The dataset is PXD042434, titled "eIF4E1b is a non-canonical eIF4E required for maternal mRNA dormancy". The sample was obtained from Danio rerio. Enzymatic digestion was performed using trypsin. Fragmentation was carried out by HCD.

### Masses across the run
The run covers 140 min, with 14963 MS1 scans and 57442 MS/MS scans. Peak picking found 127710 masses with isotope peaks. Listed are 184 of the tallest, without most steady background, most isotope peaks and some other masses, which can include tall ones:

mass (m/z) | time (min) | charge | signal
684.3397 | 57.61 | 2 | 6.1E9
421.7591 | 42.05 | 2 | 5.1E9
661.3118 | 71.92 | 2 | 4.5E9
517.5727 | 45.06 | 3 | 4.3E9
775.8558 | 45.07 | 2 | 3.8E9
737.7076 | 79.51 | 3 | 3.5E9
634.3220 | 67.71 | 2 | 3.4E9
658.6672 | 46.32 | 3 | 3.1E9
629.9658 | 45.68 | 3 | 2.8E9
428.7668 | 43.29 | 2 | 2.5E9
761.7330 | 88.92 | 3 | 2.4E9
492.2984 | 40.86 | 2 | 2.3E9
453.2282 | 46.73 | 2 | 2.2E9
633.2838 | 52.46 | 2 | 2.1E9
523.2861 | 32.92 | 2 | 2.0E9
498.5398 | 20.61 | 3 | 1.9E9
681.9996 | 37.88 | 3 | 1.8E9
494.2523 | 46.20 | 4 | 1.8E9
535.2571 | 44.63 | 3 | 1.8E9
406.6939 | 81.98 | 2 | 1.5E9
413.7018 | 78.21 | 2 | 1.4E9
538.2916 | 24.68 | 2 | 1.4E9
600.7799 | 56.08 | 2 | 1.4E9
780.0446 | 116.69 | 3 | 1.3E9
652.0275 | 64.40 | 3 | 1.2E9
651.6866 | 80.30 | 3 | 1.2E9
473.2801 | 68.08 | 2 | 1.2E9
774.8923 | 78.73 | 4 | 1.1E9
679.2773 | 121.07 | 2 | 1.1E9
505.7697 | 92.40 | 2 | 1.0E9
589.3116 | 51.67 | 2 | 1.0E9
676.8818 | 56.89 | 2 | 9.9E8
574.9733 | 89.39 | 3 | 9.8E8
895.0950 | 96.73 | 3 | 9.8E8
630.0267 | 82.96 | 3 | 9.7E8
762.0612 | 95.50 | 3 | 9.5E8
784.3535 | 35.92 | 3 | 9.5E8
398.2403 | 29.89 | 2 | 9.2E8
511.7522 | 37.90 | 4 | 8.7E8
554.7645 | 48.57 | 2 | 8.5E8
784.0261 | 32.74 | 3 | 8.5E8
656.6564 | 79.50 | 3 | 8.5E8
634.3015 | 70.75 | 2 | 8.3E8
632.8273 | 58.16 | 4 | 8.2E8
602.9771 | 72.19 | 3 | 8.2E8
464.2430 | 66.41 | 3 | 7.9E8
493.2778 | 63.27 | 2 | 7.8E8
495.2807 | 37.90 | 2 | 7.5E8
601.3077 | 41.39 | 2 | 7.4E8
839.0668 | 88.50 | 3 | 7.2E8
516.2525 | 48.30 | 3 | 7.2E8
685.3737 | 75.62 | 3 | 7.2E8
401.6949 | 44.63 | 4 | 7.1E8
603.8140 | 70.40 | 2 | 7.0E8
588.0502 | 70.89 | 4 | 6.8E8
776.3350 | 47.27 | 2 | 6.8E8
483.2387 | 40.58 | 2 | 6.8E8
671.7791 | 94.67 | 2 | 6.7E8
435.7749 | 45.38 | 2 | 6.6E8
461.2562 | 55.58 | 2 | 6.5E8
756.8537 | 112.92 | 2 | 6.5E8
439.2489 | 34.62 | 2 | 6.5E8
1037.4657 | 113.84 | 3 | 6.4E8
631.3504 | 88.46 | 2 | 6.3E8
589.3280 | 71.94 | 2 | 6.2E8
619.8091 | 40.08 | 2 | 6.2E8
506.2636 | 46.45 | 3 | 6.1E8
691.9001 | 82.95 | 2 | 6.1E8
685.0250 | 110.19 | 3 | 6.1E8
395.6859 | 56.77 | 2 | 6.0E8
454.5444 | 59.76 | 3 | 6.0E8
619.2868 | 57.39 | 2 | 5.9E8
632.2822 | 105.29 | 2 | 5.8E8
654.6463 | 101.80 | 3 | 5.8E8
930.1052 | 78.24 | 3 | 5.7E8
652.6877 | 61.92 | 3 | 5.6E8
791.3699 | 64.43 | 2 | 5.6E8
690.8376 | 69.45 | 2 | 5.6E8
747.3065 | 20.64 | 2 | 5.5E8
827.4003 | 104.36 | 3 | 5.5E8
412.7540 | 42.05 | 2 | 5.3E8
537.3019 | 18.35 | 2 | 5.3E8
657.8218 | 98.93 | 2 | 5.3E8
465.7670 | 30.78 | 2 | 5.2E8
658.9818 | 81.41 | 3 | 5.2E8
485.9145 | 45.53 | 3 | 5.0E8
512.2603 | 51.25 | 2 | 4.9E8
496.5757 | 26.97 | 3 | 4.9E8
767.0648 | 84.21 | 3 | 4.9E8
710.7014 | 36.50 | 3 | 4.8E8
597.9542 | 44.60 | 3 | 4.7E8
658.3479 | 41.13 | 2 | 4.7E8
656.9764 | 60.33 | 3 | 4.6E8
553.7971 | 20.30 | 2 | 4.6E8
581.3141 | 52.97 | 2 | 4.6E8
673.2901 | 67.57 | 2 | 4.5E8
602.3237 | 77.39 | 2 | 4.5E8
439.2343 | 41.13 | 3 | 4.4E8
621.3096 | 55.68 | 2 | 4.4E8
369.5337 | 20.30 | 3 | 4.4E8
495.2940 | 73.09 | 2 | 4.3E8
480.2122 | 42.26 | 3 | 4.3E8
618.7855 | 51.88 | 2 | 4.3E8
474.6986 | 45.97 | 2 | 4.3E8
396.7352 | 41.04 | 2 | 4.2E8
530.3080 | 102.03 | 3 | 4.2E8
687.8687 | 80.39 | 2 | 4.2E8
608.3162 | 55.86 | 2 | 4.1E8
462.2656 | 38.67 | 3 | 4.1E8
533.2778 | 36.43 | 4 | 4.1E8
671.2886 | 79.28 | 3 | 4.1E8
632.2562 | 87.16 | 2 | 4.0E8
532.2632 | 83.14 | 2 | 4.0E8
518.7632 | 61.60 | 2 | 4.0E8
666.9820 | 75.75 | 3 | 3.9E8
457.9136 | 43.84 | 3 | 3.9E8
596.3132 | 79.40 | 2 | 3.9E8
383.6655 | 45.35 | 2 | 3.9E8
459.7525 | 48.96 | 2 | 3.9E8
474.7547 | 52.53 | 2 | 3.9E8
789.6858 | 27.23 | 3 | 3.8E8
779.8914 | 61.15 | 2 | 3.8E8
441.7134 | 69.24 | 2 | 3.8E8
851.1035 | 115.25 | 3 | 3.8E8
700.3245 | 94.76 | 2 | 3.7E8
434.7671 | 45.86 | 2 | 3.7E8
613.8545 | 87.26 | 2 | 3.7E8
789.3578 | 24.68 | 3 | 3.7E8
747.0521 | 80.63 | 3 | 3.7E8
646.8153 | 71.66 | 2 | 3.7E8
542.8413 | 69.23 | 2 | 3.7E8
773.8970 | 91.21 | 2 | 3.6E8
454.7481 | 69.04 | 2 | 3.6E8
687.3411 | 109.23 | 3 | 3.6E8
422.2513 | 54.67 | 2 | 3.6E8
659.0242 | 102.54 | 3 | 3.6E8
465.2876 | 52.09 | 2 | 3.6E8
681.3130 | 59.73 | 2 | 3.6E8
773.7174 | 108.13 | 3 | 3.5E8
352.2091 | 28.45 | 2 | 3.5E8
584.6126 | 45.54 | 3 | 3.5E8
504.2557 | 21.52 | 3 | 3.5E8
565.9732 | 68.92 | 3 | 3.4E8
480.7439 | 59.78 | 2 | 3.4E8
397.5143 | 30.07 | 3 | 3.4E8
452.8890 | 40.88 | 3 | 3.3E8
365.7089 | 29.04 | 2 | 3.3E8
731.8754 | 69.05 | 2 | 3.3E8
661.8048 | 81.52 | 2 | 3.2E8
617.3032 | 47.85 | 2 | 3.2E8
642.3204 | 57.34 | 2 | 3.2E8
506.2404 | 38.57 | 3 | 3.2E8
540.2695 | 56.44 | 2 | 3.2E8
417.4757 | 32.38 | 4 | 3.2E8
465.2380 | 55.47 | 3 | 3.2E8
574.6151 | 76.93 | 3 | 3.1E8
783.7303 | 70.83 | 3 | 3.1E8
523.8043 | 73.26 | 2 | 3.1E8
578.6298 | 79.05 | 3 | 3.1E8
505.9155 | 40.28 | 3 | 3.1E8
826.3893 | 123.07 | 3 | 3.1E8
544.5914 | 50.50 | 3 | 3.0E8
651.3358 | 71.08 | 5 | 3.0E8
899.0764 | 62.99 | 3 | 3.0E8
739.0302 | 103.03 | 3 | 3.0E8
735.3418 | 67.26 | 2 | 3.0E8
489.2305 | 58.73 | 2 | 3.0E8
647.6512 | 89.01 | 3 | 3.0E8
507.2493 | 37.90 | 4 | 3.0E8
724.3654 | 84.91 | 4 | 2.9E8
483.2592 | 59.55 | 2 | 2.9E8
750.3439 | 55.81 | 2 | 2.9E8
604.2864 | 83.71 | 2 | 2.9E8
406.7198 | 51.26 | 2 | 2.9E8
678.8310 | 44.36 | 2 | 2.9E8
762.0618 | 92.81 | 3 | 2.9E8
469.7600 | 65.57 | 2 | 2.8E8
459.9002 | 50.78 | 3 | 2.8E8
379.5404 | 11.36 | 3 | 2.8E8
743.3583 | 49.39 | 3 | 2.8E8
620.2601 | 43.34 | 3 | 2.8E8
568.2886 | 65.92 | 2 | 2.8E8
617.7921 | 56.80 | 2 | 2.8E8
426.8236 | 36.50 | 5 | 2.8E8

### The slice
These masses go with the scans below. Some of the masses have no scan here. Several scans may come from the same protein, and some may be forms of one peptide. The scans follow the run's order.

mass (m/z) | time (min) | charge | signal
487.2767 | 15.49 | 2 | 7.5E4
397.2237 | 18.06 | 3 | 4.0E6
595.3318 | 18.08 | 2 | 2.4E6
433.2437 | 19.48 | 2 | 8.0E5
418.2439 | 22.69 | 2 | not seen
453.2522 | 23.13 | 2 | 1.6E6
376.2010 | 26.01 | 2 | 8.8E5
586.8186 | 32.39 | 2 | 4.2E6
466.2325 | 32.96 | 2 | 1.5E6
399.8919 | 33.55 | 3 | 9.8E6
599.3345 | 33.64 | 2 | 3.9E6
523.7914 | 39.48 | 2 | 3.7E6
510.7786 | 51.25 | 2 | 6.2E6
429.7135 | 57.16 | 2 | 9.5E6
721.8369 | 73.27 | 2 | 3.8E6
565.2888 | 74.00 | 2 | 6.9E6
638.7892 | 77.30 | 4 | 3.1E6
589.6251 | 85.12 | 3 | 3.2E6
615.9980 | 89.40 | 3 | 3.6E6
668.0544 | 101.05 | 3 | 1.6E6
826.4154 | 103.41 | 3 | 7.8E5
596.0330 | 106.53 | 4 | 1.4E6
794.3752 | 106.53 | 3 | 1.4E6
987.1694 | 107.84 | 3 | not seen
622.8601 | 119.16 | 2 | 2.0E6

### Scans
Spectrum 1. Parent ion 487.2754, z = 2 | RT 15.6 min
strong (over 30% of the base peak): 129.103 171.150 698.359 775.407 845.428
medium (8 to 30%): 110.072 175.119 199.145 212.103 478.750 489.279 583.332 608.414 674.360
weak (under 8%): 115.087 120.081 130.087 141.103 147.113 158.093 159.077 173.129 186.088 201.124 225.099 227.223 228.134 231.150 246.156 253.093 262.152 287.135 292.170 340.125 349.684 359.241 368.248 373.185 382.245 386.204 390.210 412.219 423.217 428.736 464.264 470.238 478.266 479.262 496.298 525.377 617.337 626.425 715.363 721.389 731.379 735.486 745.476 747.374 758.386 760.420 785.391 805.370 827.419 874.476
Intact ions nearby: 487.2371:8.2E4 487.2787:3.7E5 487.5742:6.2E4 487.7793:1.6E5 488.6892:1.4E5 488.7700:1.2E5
Assigned peaks: y(1) = 175.119, y(2) = 262.152, y(3) = 390.210, y(4) = 489.279, y(5) = 617.337, y(6) = 674.360, y(7) = 775.407, y(8) = 874.476, b(2) = 199.145, y(1)-NH3 = 158.093, y(3)-NH3 = 373.185, y(7)-NH3 = 758.386, y(8)-H2O++ = 428.736, a(2) = 171.150, precursor-H2O++ = 478.266, internal TG = 159.077, internal VT-CO = 173.129, internal GQ = 186.088, internal VT = 201.124, internal QV = 228.134, internal TGQ = 287.135, internal VTGQ = 386.204
Putative peptide: VVTGQVQSR
Probability: 99%
Source protein: Vitellogenin 3, phosvitinless isoform X1 (vtg3, A0AC58GPD5)
Another precursor seems to contribute: KFDSHIAR [z=2] - y(2) = 246.156, y(3) = 359.241, y(4) = 496.298, y(5) = 583.332, y(6) = 698.359, y(7) = 845.428

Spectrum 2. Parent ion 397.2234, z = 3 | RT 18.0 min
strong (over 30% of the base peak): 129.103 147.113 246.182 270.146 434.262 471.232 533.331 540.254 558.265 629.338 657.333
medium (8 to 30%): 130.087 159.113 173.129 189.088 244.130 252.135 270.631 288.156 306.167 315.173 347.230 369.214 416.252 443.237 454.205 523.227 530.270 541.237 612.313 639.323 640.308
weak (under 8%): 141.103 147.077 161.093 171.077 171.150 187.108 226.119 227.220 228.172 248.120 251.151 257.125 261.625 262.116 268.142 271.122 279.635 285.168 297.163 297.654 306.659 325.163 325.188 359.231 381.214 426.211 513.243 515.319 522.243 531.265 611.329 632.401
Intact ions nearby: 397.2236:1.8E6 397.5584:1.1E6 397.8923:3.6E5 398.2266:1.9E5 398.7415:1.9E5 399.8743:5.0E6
Assigned peaks: y(1) = 147.113, y(2) = 246.182, y(3) = 347.230, y(4) = 434.262, y(5) = 533.331, y(6) = 632.401, b(2) = 285.168, b(4) = 471.232, b(5) = 558.265, b(5)++ = 279.635, b(6) = 657.333, y(1)-H2O = 129.103, y(1)-NH3 = 130.087, y(2)-H2O = 228.172, y(4)-H2O = 416.252, y(5)-H2O = 515.319, b(2)-NH3 = 268.142, b(3)-NH3 = 325.163, b(4)-NH3 = 454.205, b(5)-H2O = 540.254, b(5)-NH3 = 541.237, b(5)-H2O++ = 270.631, b(5)-NH3++ = 271.122, b(6)-H2O = 639.323, b(6)-NH3 = 640.308, a(4) = 443.237, a(5) = 530.270, a(6) = 629.338, internal SV-CO = 159.113, internal ST-CO = 161.093, internal ST-H2O = 171.077, internal SV = 187.108, internal ST = 189.088, internal VST-H2O = 270.146, internal VST = 288.156
Putative peptide: QRGESVVSTVK
Probability: 99%
Source protein: Vitellogenin 3, phosvitinless isoform X1 (vtg3, A0AC58GPD5)

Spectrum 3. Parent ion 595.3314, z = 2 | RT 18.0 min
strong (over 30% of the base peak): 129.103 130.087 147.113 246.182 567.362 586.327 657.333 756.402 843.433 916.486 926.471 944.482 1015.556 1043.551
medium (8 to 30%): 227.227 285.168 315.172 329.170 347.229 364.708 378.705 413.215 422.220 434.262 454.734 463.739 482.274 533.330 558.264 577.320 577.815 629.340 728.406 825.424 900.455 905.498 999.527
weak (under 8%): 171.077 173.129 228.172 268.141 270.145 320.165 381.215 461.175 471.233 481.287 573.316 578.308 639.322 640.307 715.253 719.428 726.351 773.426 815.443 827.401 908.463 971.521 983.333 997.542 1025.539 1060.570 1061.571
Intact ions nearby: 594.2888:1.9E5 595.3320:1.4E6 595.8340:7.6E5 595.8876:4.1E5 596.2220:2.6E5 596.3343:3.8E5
Same neutral mass as scan 2, at another charge and at about the same time. The peaks in common include that scan's b(4), b(5), b(6), y(1), y(2), y(3), y(4) and y(5).
Assigned peaks: y(1) = 147.113, y(2) = 246.182, y(3) = 347.229, y(4) = 434.262, y(5) = 533.330, y(7) = 719.428, y(9) = 905.498, b(2) = 285.168, b(4) = 471.233, b(5) = 558.264, b(6) = 657.333, b(6)++ = 329.170, b(7) = 756.402, b(7)++ = 378.705, b(8) = 843.433, b(8)++ = 422.220, b(9) = 944.482, b(10) = 1043.551, y(1)-H2O = 129.103, y(1)-NH3 = 130.087, y(2)-H2O = 228.172, b(2)-NH3 = 268.141, b(6)-H2O = 639.322, b(6)-NH3 = 640.307, b(6)-H2O++ = 320.165, b(8)-H2O = 825.424, b(8)-H2O++ = 413.215, b(9)-H2O = 926.471, b(9)-H2O++ = 463.739, b(10)-H2O = 1025.539, a(6) = 629.340, a(7) = 728.406, a(8) = 815.443, a(9) = 916.486, a(10) = 1015.556, precursor-H2O++ = 586.327
Putative peptide: QRGESVVSTVK
Probability: 99%
Source protein: Vitellogenin 3, phosvitinless isoform X1 (vtg3, A0AC58GPD5)

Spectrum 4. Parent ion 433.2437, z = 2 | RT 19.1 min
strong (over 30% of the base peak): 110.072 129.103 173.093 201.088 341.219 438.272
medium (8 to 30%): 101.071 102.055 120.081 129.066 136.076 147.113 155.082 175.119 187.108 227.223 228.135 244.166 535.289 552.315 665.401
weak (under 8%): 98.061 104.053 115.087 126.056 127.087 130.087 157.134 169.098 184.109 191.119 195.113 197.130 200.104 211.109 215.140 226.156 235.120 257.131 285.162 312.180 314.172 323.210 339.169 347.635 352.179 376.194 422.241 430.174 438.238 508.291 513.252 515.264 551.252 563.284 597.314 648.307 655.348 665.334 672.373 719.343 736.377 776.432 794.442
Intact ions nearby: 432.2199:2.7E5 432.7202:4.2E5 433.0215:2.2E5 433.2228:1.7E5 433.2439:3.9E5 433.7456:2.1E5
Assigned peaks: y(1) = 147.113, y(2) = 244.166, y(3) = 341.219, y(4) = 438.272, y(5) = 552.315, y(6) = 665.401, y(7) = 794.442, b(2) = 201.088, b(3) = 314.172, y(1)-H2O = 129.103, y(1)-NH3 = 130.087, y(2)-H2O = 226.156, y(3)-H2O = 323.210, y(5)-NH3 = 535.289, y(7)-H2O = 776.432, a(2) = 173.093, internal PP = 195.113, internal IN = 228.135, internal INPP = 422.241, E immonium = 102.055
Putative peptide: AEINPPPK
Probability: 99%
Source protein: Vitellogenin 3, phosvitinless isoform X1 (vtg3, A0AC58GPD5)

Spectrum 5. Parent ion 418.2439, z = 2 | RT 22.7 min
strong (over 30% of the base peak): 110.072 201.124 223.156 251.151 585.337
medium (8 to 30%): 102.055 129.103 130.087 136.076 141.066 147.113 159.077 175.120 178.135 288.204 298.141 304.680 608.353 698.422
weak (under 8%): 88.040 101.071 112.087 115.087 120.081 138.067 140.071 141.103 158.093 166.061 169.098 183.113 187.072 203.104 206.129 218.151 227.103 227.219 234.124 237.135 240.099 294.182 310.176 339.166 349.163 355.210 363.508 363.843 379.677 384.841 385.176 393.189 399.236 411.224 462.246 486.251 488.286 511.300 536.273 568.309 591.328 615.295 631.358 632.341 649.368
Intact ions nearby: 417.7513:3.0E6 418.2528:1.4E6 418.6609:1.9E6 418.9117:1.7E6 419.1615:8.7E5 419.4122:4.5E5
Assigned peaks: y(1) = 175.120, y(2) = 288.204, y(4) = 488.286, y(5) = 585.337, y(6) = 698.422, b(2) = 251.151, y(1)-NH3 = 158.093, y(3)-H2O = 399.236, y(5)-NH3 = 568.309, a(2) = 223.156, internal PA-CO = 141.103, internal PA = 169.098, internal PAE = 298.141, internal LPAE = 411.224, E immonium = 102.055, H immonium = 110.072, R-NH3 immonium = 112.087
Putative peptide: HLPAEIR
Probability: 80%
Source protein: Vitellogenin 3, phosvitinless isoform X1 (vtg3, A0AC58GPD5), if the peptide is right

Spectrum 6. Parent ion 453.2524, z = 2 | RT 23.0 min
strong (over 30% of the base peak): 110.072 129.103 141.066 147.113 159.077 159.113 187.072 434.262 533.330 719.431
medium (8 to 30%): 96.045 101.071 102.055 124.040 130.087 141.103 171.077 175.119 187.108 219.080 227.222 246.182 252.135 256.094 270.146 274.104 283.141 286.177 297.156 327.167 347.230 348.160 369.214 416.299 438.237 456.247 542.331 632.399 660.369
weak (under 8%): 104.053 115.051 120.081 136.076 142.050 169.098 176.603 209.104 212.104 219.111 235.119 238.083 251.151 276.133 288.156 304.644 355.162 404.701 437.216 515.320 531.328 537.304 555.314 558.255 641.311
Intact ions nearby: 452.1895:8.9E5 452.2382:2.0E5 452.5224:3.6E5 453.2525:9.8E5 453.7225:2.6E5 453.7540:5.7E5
Against scan 3, the neutral mass is about 284.16 Da lighter. The peaks in common include scan 3's y(1), y(2), y(3), y(4), y(5) and y(7). Moved by the same mass: that scan's b(4) to 187.072 (b(2) here), b(5) to 274.104 (b(3) here).
Assigned peaks: y(1) = 147.113, y(2) = 246.182, y(3) = 347.230, y(4) = 434.262, y(5) = 533.330, y(6) = 632.399, y(7) = 719.431, b(2) = 187.072, b(3) = 274.104, y(1)-H2O = 129.103, y(1)-NH3 = 130.087, y(5)-H2O = 515.320, b(3)-H2O = 256.094, b(4)-H2O = 355.162, a(2) = 159.077, internal SV-CO = 159.113, internal SV-H2O = 169.098, internal SV = 187.108, internal VST-H2O = 270.146, internal SVV = 286.177, internal VST = 288.156, E immonium = 102.055
Putative peptide: GESVVSTVK
Probability: 99%
Source protein: Vitellogenin 3, phosvitinless isoform X1 (vtg3, A0AC58GPD5)

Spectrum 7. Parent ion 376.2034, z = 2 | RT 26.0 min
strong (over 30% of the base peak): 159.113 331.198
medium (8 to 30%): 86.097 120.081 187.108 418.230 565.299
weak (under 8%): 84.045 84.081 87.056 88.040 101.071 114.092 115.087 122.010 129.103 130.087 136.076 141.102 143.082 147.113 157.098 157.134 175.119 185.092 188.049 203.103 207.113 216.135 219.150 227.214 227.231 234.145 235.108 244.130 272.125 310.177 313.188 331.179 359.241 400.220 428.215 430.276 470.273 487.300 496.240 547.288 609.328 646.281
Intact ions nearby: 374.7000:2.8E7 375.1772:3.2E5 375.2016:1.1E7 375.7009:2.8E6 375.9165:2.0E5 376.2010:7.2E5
Assigned peaks: y(1) = 147.113, y(2) = 234.145, y(3) = 331.198, y(4) = 418.230, y(5) = 565.299, b(2) = 187.108, y(1)-H2O = 129.103, y(1)-NH3 = 130.087, y(2)-H2O = 216.135, y(3)-H2O = 313.188, y(4)-H2O = 400.220, y(5)-H2O = 547.288, a(2) = 159.113, internal SP-CO = 157.098, internal SP = 185.092, internal FS-CO = 207.113, internal FS = 235.108, internal SPS = 272.125, K-NH3 immonium = 84.081, F immonium = 120.081
Putative peptide: SVFSPSK
Probability: 95%
Source protein: Vitellogenin 3, phosvitinless isoform X1 (vtg3, A0AC58GPD5)

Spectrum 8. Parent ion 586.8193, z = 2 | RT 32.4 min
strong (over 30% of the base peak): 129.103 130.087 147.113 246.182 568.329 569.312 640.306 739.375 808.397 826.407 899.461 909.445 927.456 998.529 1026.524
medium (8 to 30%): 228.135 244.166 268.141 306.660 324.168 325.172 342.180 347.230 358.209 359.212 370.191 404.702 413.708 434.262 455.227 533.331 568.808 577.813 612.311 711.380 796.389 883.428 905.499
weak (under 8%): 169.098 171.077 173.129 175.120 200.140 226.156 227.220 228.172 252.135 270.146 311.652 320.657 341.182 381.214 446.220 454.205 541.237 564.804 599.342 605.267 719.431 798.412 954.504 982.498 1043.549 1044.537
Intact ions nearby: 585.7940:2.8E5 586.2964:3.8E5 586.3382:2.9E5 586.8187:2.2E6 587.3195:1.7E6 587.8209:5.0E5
Compared with scan 3, the neutral mass is about 17.02 Da lighter. The peaks in common include scan 3's y(1), y(2), y(3), y(4), y(5), y(7) and y(9). Shifted by that mass, divided by the ion's charge: scan 3's b(2) to 268.141, b(4) to 454.205, b(5) to 541.237, b(6) to 640.306, b(6)++ to 320.657.
Assigned peaks: y(1) = 147.113, y(2) = 246.182, y(3) = 347.230, y(4) = 434.262, y(5) = 533.331, y(7) = 719.431, y(9) = 905.499, b(2) = 268.141, b(4) = 454.205, b(5) = 541.237, b(6) = 640.306, b(6)++ = 320.657, b(7) = 739.375, b(7)++ = 370.191, b(8) = 826.407, b(8)++ = 413.708, b(9) = 927.456, b(10) = 1026.524, y(1)-H2O = 129.103, y(1)-NH3 = 130.087, y(2)-H2O = 228.172, b(6)-H2O++ = 311.652, b(8)-H2O = 808.397, b(8)-H2O++ = 404.702, b(9)-H2O = 909.445, b(9)-H2O++ = 455.227, a(6) = 612.311, a(7) = 711.380, a(8) = 798.412, a(9) = 899.461, a(10) = 998.529, precursor-H2O++ = 577.813
Putative peptide: (-17.03)-QRGESVVSTVK
Probability: 99%
Source protein: Vitellogenin 3, phosvitinless isoform X1 (vtg3, A0AC58GPD5)

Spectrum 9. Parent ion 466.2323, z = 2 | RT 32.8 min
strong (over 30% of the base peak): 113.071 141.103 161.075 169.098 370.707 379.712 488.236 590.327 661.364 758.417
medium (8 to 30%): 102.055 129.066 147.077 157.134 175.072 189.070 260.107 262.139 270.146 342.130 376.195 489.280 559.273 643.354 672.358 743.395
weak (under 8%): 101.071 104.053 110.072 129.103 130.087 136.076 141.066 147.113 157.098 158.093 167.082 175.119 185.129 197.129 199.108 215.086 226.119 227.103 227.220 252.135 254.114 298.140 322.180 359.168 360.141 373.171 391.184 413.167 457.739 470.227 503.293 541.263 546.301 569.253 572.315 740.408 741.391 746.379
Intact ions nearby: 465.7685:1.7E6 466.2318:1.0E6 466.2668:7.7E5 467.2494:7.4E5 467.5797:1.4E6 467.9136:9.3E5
Assigned peaks: y(1) = 147.113, y(2) = 262.139, y(3) = 391.184, y(4) = 488.236, y(5) = 559.273, y(6) = 672.358, y(7) = 743.395, b(2) = 189.070, b(3) = 260.107, y(1)-H2O = 129.103, y(1)-NH3 = 130.087, y(3)-H2O = 373.171, y(4)-H2O = 470.227, y(5)-H2O = 541.263, a(2) = 161.075, internal APE = 298.140, internal PED = 342.130, internal APED = 413.167, E immonium = 102.055, M immonium = 104.053
Putative peptide: GMALAPEDK
Probability: 99%
Source protein: Vitellogenin 3, phosvitinless isoform X1 (vtg3, A0AC58GPD5)

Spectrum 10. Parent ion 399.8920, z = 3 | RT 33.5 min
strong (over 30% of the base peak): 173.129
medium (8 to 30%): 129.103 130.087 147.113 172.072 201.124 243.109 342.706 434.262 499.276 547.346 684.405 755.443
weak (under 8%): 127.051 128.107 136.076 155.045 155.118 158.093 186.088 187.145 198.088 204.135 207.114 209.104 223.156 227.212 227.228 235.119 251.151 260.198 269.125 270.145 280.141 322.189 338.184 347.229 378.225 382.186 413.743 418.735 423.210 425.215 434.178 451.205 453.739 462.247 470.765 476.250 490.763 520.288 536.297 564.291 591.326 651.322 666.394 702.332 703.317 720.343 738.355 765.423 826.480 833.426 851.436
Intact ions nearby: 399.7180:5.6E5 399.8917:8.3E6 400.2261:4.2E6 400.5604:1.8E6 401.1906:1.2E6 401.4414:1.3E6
Assigned peaks: y(1) = 147.113, y(2) = 260.198, y(3) = 347.229, y(4) = 434.262, y(5) = 547.346, y(6) = 684.405, y(6)++ = 342.706, y(7) = 755.443, y(7)++ = 378.225, y(8) = 826.480, y(8)++ = 413.743, y(9)++ = 470.765, y(10)++ = 499.276, b(2) = 201.124, b(7) = 651.322, b(9) = 851.436, y(1)-H2O = 129.103, y(1)-NH3 = 130.087, y(6)-H2O = 666.394, y(9)-NH3++ = 462.247, y(10)-NH3++ = 490.763, b(5)-H2O = 425.215, b(9)-H2O = 833.426, a(2) = 173.129, internal NA-CO = 158.093, internal GN = 172.072, internal NA = 186.088, internal AH = 209.104, internal HL-CO = 223.156, internal GNA = 243.109, internal HL = 251.151, internal AAH = 280.141, internal AHL = 322.189, internal HLS = 338.184
Putative peptide: SLGNAAHLSSIK
Probability: 99%
Source protein: Vitellogenin 3, phosvitinless isoform X1 (vtg3, A0AC58GPD5)

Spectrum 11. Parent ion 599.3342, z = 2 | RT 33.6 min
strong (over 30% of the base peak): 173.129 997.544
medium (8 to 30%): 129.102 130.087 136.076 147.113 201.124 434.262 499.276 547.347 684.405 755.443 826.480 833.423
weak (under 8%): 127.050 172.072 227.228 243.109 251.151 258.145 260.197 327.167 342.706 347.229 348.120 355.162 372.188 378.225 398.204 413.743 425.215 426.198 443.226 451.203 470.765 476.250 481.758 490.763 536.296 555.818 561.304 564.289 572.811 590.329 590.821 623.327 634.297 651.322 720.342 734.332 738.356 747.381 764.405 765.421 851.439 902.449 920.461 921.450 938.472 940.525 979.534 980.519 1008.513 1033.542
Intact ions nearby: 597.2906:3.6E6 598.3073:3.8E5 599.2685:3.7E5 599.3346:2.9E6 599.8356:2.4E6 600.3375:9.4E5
Same neutral mass as scan 10, at another charge and at about the same time. Shared peaks include scan 10's y(6), y(6)++, y(7), y(7)++, y(8), y(8)++, y(9)++ and y(10)++.
Assigned peaks: y(1) = 147.113, y(2) = 260.197, y(3) = 347.229, y(4) = 434.262, y(5) = 547.347, y(6) = 684.405, y(6)++ = 342.706, y(7) = 755.443, y(7)++ = 378.225, y(8) = 826.480, y(8)++ = 413.743, y(9) = 940.525, y(9)++ = 470.765, y(10) = 997.544, y(10)++ = 499.276, y(11)++ = 555.818, b(2) = 201.124, b(3) = 258.145, b(4) = 372.188, b(5) = 443.226, b(7) = 651.322, b(8) = 764.405, b(9) = 851.439, b(10) = 938.472, y(1)-H2O = 129.102, y(1)-NH3 = 130.087, y(10)-H2O = 979.534, y(10)-NH3 = 980.519, y(10)-NH3++ = 490.763, b(4)-NH3 = 355.162, b(5)-H2O = 425.215, b(5)-NH3 = 426.198, b(7)-NH3 = 634.297, b(8)-NH3 = 747.381, b(9)-H2O = 833.423, b(10)-H2O = 920.461, b(10)-NH3 = 921.450, b(11)-H2O = 1033.542, a(2) = 173.129, a(7) = 623.327, precursor-H2O++ = 590.329, precursor-NH3++ = 590.821, internal GN = 172.072, internal GNA = 243.109, internal HL = 251.151
Putative peptide: SLGNAAHLSSIK
Probability: 99%
Source protein: Vitellogenin 3, phosvitinless isoform X1 (vtg3, A0AC58GPD5)

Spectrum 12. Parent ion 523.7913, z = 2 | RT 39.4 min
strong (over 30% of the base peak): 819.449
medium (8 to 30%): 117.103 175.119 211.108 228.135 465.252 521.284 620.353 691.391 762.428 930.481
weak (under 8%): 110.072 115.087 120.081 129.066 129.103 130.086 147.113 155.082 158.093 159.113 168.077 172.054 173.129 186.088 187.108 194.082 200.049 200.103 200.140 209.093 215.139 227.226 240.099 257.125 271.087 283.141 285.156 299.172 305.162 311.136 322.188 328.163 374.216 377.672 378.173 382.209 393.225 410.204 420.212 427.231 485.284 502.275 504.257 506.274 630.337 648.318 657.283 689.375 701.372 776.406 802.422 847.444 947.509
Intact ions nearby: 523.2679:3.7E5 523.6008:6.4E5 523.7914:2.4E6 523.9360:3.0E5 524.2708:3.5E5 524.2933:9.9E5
Assigned peaks: y(1) = 175.119, y(2) = 322.188, y(3) = 393.225, y(4) = 521.284, y(5) = 620.353, y(6) = 691.391, y(7) = 762.428, y(8) = 819.449, y(9) = 947.509, b(2) = 228.135, b(3) = 285.156, b(5) = 427.231, y(1)-NH3 = 158.093, y(2)-NH3 = 305.162, y(4)-NH3 = 504.257, y(8)-NH3 = 802.422, y(9)-NH3 = 930.481, b(2)-NH3 = 211.108, b(5)-NH3 = 410.204, a(2) = 200.140, internal GA = 129.066, internal QG = 186.088, internal QA = 200.103, internal QGA = 257.125, internal AVQ = 299.172, internal QGAA = 328.163, F immonium = 120.081
Putative peptide: VQGAAVQAFR
Probability: 99%
Source protein: Vitellogenin 3, phosvitinless isoform X1 (vtg3, A0AC58GPD5)

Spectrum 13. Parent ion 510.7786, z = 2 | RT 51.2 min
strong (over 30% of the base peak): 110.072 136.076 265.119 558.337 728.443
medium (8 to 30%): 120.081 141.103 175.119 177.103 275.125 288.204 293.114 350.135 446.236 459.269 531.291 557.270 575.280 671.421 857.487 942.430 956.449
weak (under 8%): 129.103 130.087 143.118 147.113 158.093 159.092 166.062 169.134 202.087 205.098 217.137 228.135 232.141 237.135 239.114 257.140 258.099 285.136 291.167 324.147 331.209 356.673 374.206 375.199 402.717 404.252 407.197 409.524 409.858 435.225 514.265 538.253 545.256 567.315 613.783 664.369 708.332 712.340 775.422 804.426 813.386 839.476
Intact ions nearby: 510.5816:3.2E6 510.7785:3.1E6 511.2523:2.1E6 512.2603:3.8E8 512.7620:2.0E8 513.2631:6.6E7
Assigned peaks: y(1) = 175.119, y(2) = 232.141, y(3) = 331.209, y(4) = 459.269, y(5) = 558.337, y(6) = 671.421, y(7) = 728.443, y(8) = 857.487, b(2) = 293.114, b(3) = 350.135, y(1)-NH3 = 158.093, y(8)-H2O = 839.476, a(2) = 265.119, internal VQ = 228.135, Y immonium = 136.076
Putative peptide: YEGLVQVGR
Probability: 99%
Source protein: Vitellogenin 3, phosvitinless isoform X1 (vtg3, A0AC58GPD5)

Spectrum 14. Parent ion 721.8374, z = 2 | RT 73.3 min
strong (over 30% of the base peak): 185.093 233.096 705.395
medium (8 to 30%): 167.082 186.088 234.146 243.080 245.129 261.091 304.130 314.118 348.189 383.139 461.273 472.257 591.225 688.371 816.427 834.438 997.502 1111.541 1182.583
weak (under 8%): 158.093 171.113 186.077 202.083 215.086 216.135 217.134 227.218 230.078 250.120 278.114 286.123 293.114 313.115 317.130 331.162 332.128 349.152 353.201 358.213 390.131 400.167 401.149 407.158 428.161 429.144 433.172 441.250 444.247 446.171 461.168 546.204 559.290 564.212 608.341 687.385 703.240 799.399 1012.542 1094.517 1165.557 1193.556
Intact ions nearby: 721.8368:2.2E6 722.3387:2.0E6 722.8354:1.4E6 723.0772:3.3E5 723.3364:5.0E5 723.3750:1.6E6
Assigned peaks: y(2) = 234.146, y(3) = 348.189, y(4) = 461.273, y(5) = 608.341, y(6) = 705.395, y(6)++ = 353.201, y(7) = 834.438, y(8) = 997.502, y(9) = 1111.541, y(10) = 1182.583, b(2) = 261.091, b(3) = 332.128, b(4) = 446.171, y(2)-H2O = 216.135, y(3)-NH3 = 331.162, y(4)-NH3 = 444.247, y(6)-H2O = 687.385, y(6)-NH3 = 688.371, y(7)-H2O = 816.427, y(9)-NH3 = 1094.517, y(10)-NH3 = 1165.557, b(2)-H2O = 243.080, b(3)-H2O = 314.118, b(4)-H2O = 428.161, b(4)-NH3 = 429.144, b(5)-H2O = 591.225, a(2) = 233.096, a(3) = 304.130, internal AN-CO = 158.093, internal AN = 186.088, internal NS = 202.083, internal PF-CO = 217.134, internal PF = 245.129, internal NY-CO = 250.120, internal NY = 278.114, internal YE = 293.114, internal MAN = 317.130, internal ANY = 349.152, internal PFL = 358.213, internal NYE = 407.158, internal PFLN = 472.257, internal PFLNS = 559.290
Putative peptide: EMANYEPFLNSK
Probability: 99%
Source protein: Vitellogenin 3, phosvitinless isoform X1 (vtg3, A0AC58GPD5)

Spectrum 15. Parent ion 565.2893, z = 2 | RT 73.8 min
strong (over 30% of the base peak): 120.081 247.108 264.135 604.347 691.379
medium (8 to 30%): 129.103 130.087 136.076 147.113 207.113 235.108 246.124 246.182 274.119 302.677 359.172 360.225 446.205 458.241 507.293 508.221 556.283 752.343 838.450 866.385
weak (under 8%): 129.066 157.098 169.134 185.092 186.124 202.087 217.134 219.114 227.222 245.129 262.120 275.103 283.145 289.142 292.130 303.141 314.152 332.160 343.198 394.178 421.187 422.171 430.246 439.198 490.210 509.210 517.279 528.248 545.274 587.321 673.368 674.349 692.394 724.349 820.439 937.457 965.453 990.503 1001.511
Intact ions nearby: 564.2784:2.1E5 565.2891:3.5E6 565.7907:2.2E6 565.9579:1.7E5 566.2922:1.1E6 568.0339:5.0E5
Assigned peaks: y(1) = 147.113, y(2) = 246.182, y(3) = 360.225, y(4) = 507.293, y(5) = 604.347, y(5)++ = 302.677, y(6) = 691.379, y(7) = 838.450, y(8) = 1001.511, b(2) = 292.130, b(3) = 439.198, y(1)-H2O = 129.103, y(1)-NH3 = 130.087, y(3)-NH3 = 343.198, y(5)-NH3 = 587.321, y(6)-H2O = 673.368, y(6)-NH3 = 674.349, y(7)-H2O = 820.439, b(2)-H2O = 274.119, b(2)-NH3 = 275.103, b(3)-H2O = 421.187, b(3)-NH3 = 422.171, b(4)-H2O = 508.221, b(6)-H2O = 752.343, b(7)-H2O = 866.385, b(8)-H2O = 965.453, a(2) = 264.135, precursor-H2O++ = 556.283, internal SP-CO = 157.098, internal SP = 185.092, internal FS-CO = 207.113, internal PF-CO = 217.134, internal FS = 235.108, internal PF = 245.129, internal FN = 262.120, internal FSP-H2O = 314.152, internal FSP = 332.160, internal PFN = 359.172, internal SPFN = 446.205, internal PFNV = 458.241, F immonium = 120.081, Y immonium = 136.076
Putative peptide: QYFSPFNVK
Probability: 99%
Source protein: Vitellogenin 3, phosvitinless isoform X1 (vtg3, A0AC58GPD5)

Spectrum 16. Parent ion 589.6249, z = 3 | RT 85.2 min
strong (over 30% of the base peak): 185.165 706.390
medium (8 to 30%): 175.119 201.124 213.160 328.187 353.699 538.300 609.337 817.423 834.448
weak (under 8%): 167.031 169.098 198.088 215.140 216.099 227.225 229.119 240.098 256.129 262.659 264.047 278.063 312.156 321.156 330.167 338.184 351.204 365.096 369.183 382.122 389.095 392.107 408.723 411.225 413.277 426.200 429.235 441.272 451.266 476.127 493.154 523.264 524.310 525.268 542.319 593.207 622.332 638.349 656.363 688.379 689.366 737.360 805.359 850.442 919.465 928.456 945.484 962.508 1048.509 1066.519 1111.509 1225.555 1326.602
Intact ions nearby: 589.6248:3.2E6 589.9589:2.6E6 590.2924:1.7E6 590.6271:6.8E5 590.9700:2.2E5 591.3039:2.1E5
Assigned peaks: y(1) = 175.119, y(2) = 338.184, y(3) = 451.266, y(4) = 538.300, y(5) = 609.337, y(6) = 706.390, y(6)++ = 353.699, y(7) = 834.448, y(8) = 962.508, y(9) = 1111.509, y(10) = 1225.555, y(11) = 1326.602, b(2) = 213.160, b(3) = 328.187, b(4) = 441.272, b(5) = 542.319, b(6) = 656.363, b(7) = 805.359, y(2)-NH3 = 321.156, y(6)-H2O = 688.379, y(6)-NH3 = 689.366, y(7)-NH3 = 817.423, y(7)-H2O++ = 408.723, y(8)-NH3 = 945.484, b(5)-H2O = 524.310, b(6)-H2O = 638.349, a(2) = 185.165, a(4) = 413.277, internal PA = 169.098, internal TN-H2O = 198.088, internal SL = 201.124, internal IT = 215.140, internal TN = 216.099, internal DI = 229.119, internal PAS = 256.129, internal NC[+45.9877] = 264.047, internal C[+45.9877]Q = 278.063, internal DIT-H2O = 312.156, internal DIT = 330.167, internal TNC[+45.9877] = 365.096, internal NC[+45.9877]Q = 392.107, internal VDIT = 429.235, internal TNC[+45.9877]Q = 493.154
Putative peptide: IVDITNC[+45.9877]QQPASLYR
Probability: 90%
Source protein: Vitellogenin 3, phosvitinless isoform X1 (vtg3, A0AC58GPD5)

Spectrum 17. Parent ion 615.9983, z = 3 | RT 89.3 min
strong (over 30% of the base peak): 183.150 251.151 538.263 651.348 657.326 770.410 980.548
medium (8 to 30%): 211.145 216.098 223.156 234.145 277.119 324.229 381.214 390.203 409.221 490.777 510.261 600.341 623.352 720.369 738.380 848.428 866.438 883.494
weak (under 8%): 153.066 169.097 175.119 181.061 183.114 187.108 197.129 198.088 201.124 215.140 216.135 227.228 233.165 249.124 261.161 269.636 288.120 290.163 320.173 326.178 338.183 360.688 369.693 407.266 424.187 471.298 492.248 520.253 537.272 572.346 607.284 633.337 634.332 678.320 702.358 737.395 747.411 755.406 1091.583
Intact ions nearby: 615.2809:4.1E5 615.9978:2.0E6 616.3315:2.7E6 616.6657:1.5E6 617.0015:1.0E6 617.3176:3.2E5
Assigned peaks: y(2) = 234.145, y(3) = 381.214, y(4) = 510.261, y(5) = 657.326, y(6) = 770.410, y(7) = 883.494, y(8) = 980.548, y(8)++ = 490.777, b(2) = 251.151, b(3) = 338.183, b(4) = 409.221, b(5) = 538.263, b(5)++ = 269.636, b(6) = 651.348, b(6)++ = 326.178, b(7) = 738.380, b(7)++ = 369.693, b(8) = 866.438, y(2)-H2O = 216.135, y(4)-H2O = 492.248, y(9)-NH3 = 1091.583, b(3)-H2O = 320.173, b(5)-H2O = 520.253, b(6)-H2O = 633.337, b(7)-H2O = 720.369, b(7)-H2O++ = 360.688, b(8)-H2O = 848.428, a(2) = 223.156, a(6) = 623.352, internal LS-H2O = 183.114, internal PI-CO = 183.150, internal SQ-H2O = 198.088, internal LS = 201.124, internal PI = 211.145, internal SQ = 216.098, internal IF-CO = 233.165, internal FE-CO = 249.124, internal IF = 261.161, internal FE = 277.119, internal SAE = 288.120, internal PII = 324.229, internal IFE = 390.203, internal FEF = 424.187, internal PIIF = 471.298, internal IFEF = 537.272, internal PIIFE = 600.341, internal PIIFEF = 747.411
Putative peptide: HLSAEISQPIIFEFSK
Probability: 99%
Source protein: Vitellogenin 3, phosvitinless isoform X1 (vtg3, A0AC58GPD5)

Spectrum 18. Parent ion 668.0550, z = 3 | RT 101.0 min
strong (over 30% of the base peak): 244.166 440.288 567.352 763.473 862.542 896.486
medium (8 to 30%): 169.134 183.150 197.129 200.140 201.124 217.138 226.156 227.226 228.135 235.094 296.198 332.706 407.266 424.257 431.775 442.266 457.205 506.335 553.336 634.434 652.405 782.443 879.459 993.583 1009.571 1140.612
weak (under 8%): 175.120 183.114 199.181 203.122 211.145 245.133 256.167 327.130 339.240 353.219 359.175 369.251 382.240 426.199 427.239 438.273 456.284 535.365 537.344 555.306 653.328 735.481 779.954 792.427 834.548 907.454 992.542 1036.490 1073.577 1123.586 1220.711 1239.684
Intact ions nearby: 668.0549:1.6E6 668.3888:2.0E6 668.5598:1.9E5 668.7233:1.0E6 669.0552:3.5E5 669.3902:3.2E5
Assigned peaks: y(2) = 244.166, y(4) = 440.288, y(7) = 782.443, y(8) = 896.486, y(9) = 1009.571, y(10) = 1140.612, y(11) = 1239.684, b(5) = 567.352, b(6)++ = 332.706, b(7) = 763.473, b(7)++ = 382.240, b(8) = 862.542, b(8)++ = 431.775, b(9) = 993.583, b(11) = 1220.711, y(2)-H2O = 226.156, y(8)-NH3 = 879.459, y(9)-NH3 = 992.542, y(10)-NH3 = 1123.586, a(2) = 201.124, a(7) = 735.481, a(8) = 834.548, internal PV-CO = 169.134, internal PI-CO = 183.150, internal PV = 197.129, internal LN-CO = 200.140, internal PI = 211.145, internal ML-CO = 217.138, internal LN = 228.135, internal ML = 245.133, internal PVV = 296.198, internal NDP = 327.130, internal LKP = 339.240, internal MLN = 359.175, internal PIPV = 407.266, internal NDPV = 426.199, internal PVVM = 427.239, internal NLND = 457.205, internal PIPVV = 506.335
Putative peptide: DLKPIPVVMLNLNDPVPK
Probability: 99%
Source protein: Vitellogenin 3, phosvitinless isoform X1 (vtg3, A0AC58GPD5)

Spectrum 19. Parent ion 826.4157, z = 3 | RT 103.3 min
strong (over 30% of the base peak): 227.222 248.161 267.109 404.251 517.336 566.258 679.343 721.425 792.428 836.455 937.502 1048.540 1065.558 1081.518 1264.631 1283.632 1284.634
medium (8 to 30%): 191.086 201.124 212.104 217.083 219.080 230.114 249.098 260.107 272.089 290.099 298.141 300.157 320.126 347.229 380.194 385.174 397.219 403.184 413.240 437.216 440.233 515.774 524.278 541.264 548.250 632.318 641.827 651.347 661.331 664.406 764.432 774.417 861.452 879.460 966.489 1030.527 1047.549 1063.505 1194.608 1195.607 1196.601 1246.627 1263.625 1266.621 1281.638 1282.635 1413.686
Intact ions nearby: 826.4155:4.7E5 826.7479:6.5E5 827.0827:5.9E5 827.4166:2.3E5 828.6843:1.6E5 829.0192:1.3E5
Assigned peaks: y(2) = 248.161, y(3) = 347.229, y(4) = 404.251, y(5) = 517.336, y(6) = 664.406, y(7) = 721.425, y(8) = 836.455, y(9) = 937.502, y(10) = 1065.558, y(11) = 1196.601, y(12) = 1283.632, b(2) = 267.109, b(3) = 380.194, b(4) = 437.216, b(5) = 566.258, b(6) = 679.343, b(7) = 792.428, b(8) = 879.460, b(8)++ = 440.233, b(9) = 966.489, b(10) = 1081.518, b(10)++ = 541.264, b(11) = 1194.608, b(12) = 1281.638, y(10)-H2O = 1047.549, y(10)-NH3 = 1048.540, y(10)-H2O++ = 524.278, b(2)-H2O = 249.098, b(5)-H2O = 548.250, b(6)-H2O = 661.331, b(7)-H2O = 774.417, b(8)-H2O = 861.452, b(10)-H2O = 1063.505, b(12)-H2O = 1263.625, b(12)-H2O++ = 632.318, a(6) = 651.347, a(7) = 764.432, internal SM-CO = 191.086, internal LS = 201.124, internal QT-H2O = 212.104, internal TD = 217.083, internal SM = 219.080, internal QT = 230.114, internal MQ = 260.107, internal SSD-H2O = 272.089, internal SSD = 290.099, internal LGE = 300.157, internal DGF = 320.126, internal LSSD = 403.184, internal LGEL = 413.240, b(11) isotope = 1195.607, b(12)-H2O isotope = 1264.631, b(12) isotope = 1282.635, y(12) isotope = 1284.634
Putative peptide: EHLGELLSSDISMQTDGFIGVTK
Probability: 99%
Source protein: Vitellogenin 3, phosvitinless isoform X1 (vtg3, A0AC58GPD5)

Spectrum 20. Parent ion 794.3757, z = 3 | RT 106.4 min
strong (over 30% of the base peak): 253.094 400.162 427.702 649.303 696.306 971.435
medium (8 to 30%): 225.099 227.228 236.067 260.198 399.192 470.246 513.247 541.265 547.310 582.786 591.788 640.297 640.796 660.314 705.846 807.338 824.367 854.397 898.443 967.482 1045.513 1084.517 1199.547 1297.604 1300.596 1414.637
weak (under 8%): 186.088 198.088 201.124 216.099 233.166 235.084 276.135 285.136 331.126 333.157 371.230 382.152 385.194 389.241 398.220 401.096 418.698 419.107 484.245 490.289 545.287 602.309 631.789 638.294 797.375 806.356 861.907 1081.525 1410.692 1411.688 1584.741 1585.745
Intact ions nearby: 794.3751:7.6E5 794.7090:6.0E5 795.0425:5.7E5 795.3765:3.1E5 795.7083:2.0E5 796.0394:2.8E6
Assigned peaks: y(2) = 260.198, y(3) = 389.241, y(4) = 490.289, y(5) = 547.310, y(6) = 696.306, y(7) = 824.367, y(8) = 971.435, y(9) = 1084.517, y(10) = 1199.547, y(11) = 1300.596, y(12) = 1414.637, y(14) = 1584.741, b(2) = 253.094, b(3) = 400.162, b(4) = 513.247, b(5) = 660.314, b(6) = 797.375, b(6)++ = 399.192, b(7) = 854.397, b(7)++ = 427.702, b(8) = 967.482, b(8)++ = 484.245, b(9) = 1081.525, b(9)++ = 541.265, b(10)++ = 591.788, b(11) = 1297.604, b(11)++ = 649.303, b(12) = 1410.692, b(12)++ = 705.846, y(3)-H2O = 371.230, y(7)-H2O = 806.356, y(7)-NH3 = 807.338, b(2)-H2O = 235.084, b(3)-H2O = 382.152, b(7)-H2O++ = 418.698, b(10)-H2O++ = 582.786, b(11)-H2O++ = 640.297, b(11)-NH3++ = 640.796, a(2) = 225.099, internal NT-H2O = 198.088, internal NT = 216.099, internal FQ = 276.135, internal HF = 285.136, internal NTD = 331.126, internal HFL = 398.220, internal HFLF = 545.287, b(12) isotope = 1411.688, y(14) isotope = 1585.745
Putative peptide: DHFLFHGINTDLFQC[+45.9877]GTELK
Probability: 90%
Source protein: Vitellogenin 3, phosvitinless isoform X1 (vtg3, A0AC58GPD5)

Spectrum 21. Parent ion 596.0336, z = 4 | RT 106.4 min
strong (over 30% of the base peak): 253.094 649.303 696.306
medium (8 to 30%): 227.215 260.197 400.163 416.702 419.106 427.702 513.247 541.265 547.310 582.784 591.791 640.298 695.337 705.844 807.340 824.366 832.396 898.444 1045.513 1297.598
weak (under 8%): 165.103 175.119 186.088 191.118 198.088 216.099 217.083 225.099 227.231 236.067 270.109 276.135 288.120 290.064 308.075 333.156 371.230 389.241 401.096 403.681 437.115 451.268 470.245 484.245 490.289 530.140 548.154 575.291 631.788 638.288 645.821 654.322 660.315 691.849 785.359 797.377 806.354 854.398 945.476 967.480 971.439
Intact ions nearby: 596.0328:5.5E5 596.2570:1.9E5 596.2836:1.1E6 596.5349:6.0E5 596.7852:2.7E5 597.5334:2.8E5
Same neutral mass as scan 20, in a different charge state and at about the same time. Shared peaks include scan 20's b(12)++, y(2), y(3), y(4), y(5), y(6), y(7) and y(8).
Assigned peaks: y(2) = 260.197, y(3) = 389.241, y(4) = 490.289, y(5) = 547.310, y(6) = 696.306, y(7) = 824.366, y(8) = 971.439, b(2) = 253.094, b(3) = 400.163, b(4) = 513.247, b(5) = 660.315, b(6) = 797.377, b(7) = 854.398, b(7)++ = 427.702, b(8) = 967.480, b(8)++ = 484.245, b(9)++ = 541.265, b(10)++ = 591.791, b(11) = 1297.598, b(11)++ = 649.303, b(12)++ = 705.844, y(3)-H2O = 371.230, y(7)-H2O = 806.354, y(7)-NH3 = 807.340, y(7)-H2O++ = 403.681, b(10)-H2O++ = 582.784, b(11)-H2O++ = 640.298, a(2) = 225.099, internal NT-H2O = 198.088, internal NT = 216.099, internal TD = 217.083, internal GTE-H2O = 270.109, internal FQ = 276.135, internal GTE = 288.120, internal C[+45.9877]GT-H2O = 290.064, internal C[+45.9877]GT = 308.075, internal C[+45.9877]GTE = 437.115
Putative peptide: DHFLFHGINTDLFQC[+45.9877]GTELK
Probability: 90%
Source protein: Vitellogenin 3, phosvitinless isoform X1 (vtg3, A0AC58GPD5)

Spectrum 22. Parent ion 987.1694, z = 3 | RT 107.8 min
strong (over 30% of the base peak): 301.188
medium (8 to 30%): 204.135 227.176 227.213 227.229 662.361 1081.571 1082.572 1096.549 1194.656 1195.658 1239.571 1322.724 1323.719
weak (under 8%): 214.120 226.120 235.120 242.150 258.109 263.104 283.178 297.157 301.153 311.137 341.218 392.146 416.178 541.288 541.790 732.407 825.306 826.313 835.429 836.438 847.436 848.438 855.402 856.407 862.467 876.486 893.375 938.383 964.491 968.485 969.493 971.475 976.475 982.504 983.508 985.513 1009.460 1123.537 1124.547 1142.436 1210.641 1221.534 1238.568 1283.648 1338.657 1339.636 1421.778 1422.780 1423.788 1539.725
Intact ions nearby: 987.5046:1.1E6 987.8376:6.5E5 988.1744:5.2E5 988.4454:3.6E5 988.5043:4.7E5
Assigned peaks: y(2) = 204.135, y(3) = 301.188, y(7) = 732.407, y(8) = 847.436, y(9) = 976.475, y(10) = 1123.537, y(11) = 1238.568, y(24)++ = 1338.657, b(2) = 227.176, b(8) = 835.429, b(9) = 982.504, b(10) = 1081.571, b(10)++ = 541.288, b(11) = 1194.656, b(12) = 1322.724, b(13) = 1421.778, y(3)-H2O = 283.178, y(11)-NH3 = 1221.534, b(9)-H2O = 964.491, b(18)-H2O++ = 983.508, internal NV = 214.120, internal PH = 235.120, internal LQ = 242.150, internal DF = 263.104, internal VSN = 301.153, internal VLQ = 341.218, internal DFE = 392.146, internal SNVD = 416.178, b(10)++ isotope = 541.790, b(8) isotope = 836.438, b(10) isotope = 1082.572, y(10) isotope = 1124.547, b(11) isotope = 1195.658, b(12) isotope = 1323.719
Putative peptide: IIGESPHTFVLQVSNVDFEDFNGIPGK
Probability: 99%
Source protein: Vitellogenin 3, phosvitinless isoform X1 (vtg3, A0AC58GPD5)

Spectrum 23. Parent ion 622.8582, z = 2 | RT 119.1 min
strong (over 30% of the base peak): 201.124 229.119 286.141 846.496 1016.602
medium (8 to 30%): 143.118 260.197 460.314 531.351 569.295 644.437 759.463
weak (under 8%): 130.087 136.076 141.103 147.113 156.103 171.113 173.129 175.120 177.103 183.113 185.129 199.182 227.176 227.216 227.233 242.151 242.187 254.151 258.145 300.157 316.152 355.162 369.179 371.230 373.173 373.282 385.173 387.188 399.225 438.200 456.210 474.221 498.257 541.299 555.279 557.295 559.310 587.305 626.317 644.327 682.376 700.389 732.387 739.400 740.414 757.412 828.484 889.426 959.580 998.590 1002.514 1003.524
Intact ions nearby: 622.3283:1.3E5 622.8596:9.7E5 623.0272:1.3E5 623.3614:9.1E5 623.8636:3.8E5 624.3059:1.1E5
Assigned peaks: y(1) = 147.113, y(2) = 260.197, y(3) = 373.282, y(4) = 460.314, y(5) = 531.351, y(6) = 644.437, y(7) = 759.463, y(8) = 846.496, y(9) = 959.580, y(10) = 1016.602, b(2) = 229.119, b(3) = 286.141, b(4) = 399.225, y(1)-NH3 = 130.087, y(2)-H2O = 242.187, y(7)-H2O++ = 371.230, y(8)-H2O = 828.484, y(10)-H2O = 998.590, a(2) = 201.124, a(3) = 258.145, internal LG-CO = 143.118, internal LG = 171.113, internal LA = 185.129, internal IL-CO = 199.182, internal IL = 227.176, internal DLA = 300.157, internal ISD = 316.152, internal GISD = 373.173, internal SDLA = 387.188
Putative peptide: DLGISDLASILK
Probability: 99%
Source protein: Vitellogenin 3, phosvitinless isoform X1 (vtg3, A0AC58GPD5)

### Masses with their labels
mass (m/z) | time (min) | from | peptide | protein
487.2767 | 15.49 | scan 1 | VVTGQVQSR | vtg3
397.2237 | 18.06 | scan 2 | QRGESVVSTVK | vtg3
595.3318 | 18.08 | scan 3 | QRGESVVSTVK | vtg3
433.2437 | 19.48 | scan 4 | AEINPPPK | vtg3
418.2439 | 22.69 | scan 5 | HLPAEIR (uncertain) | vtg3, if the peptide is right
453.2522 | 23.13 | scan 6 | GESVVSTVK | vtg3
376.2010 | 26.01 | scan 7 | SVFSPSK | vtg3
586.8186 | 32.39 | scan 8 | (-17.03)-QRGESVVSTVK | vtg3
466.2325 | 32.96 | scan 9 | GMALAPEDK | vtg3
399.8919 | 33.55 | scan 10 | SLGNAAHLSSIK | vtg3
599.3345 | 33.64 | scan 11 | SLGNAAHLSSIK | vtg3
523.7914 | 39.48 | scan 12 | VQGAAVQAFR | vtg3
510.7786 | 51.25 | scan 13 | YEGLVQVGR | vtg3
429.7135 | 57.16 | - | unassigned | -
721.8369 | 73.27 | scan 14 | EMANYEPFLNSK | vtg3
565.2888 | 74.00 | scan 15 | QYFSPFNVK | vtg3
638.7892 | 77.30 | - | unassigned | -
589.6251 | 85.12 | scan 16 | IVDITNC[+45.9877]QQPASLYR | vtg3
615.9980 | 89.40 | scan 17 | HLSAEISQPIIFEFSK | vtg3
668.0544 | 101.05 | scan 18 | DLKPIPVVMLNLNDPVPK | vtg3
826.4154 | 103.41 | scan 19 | EHLGELLSSDISMQTDGFIGVTK | vtg3
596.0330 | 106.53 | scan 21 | DHFLFHGINTDLFQC[+45.9877]GTELK | vtg3
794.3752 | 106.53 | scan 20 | DHFLFHGINTDLFQC[+45.9877]GTELK | vtg3
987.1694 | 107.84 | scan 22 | IIGESPHTFVLQVSNVDFEDFNGIPGK | vtg3
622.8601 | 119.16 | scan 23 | DLGISDLASILK | vtg3

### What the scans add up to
- Scans 1, 2, 3, 4, 6, 7, 8, 9, 10, 11, 12, 13, 14, 15, 16, 17, 18, 19, 20, 21, 22 and 23: 18 peptides of Vitellogenin 3, phosvitinless isoform X1 (vtg3, A0AC58GPD5). These scans cover residues 28-39, 46-54, 72-105, 110-125, 194-217, 221-231, 254-262, 286-294, 304-321, 495-506, 526-535, 712-723 and 830-880 of its 1265 residues. Scan 5 may belong here too.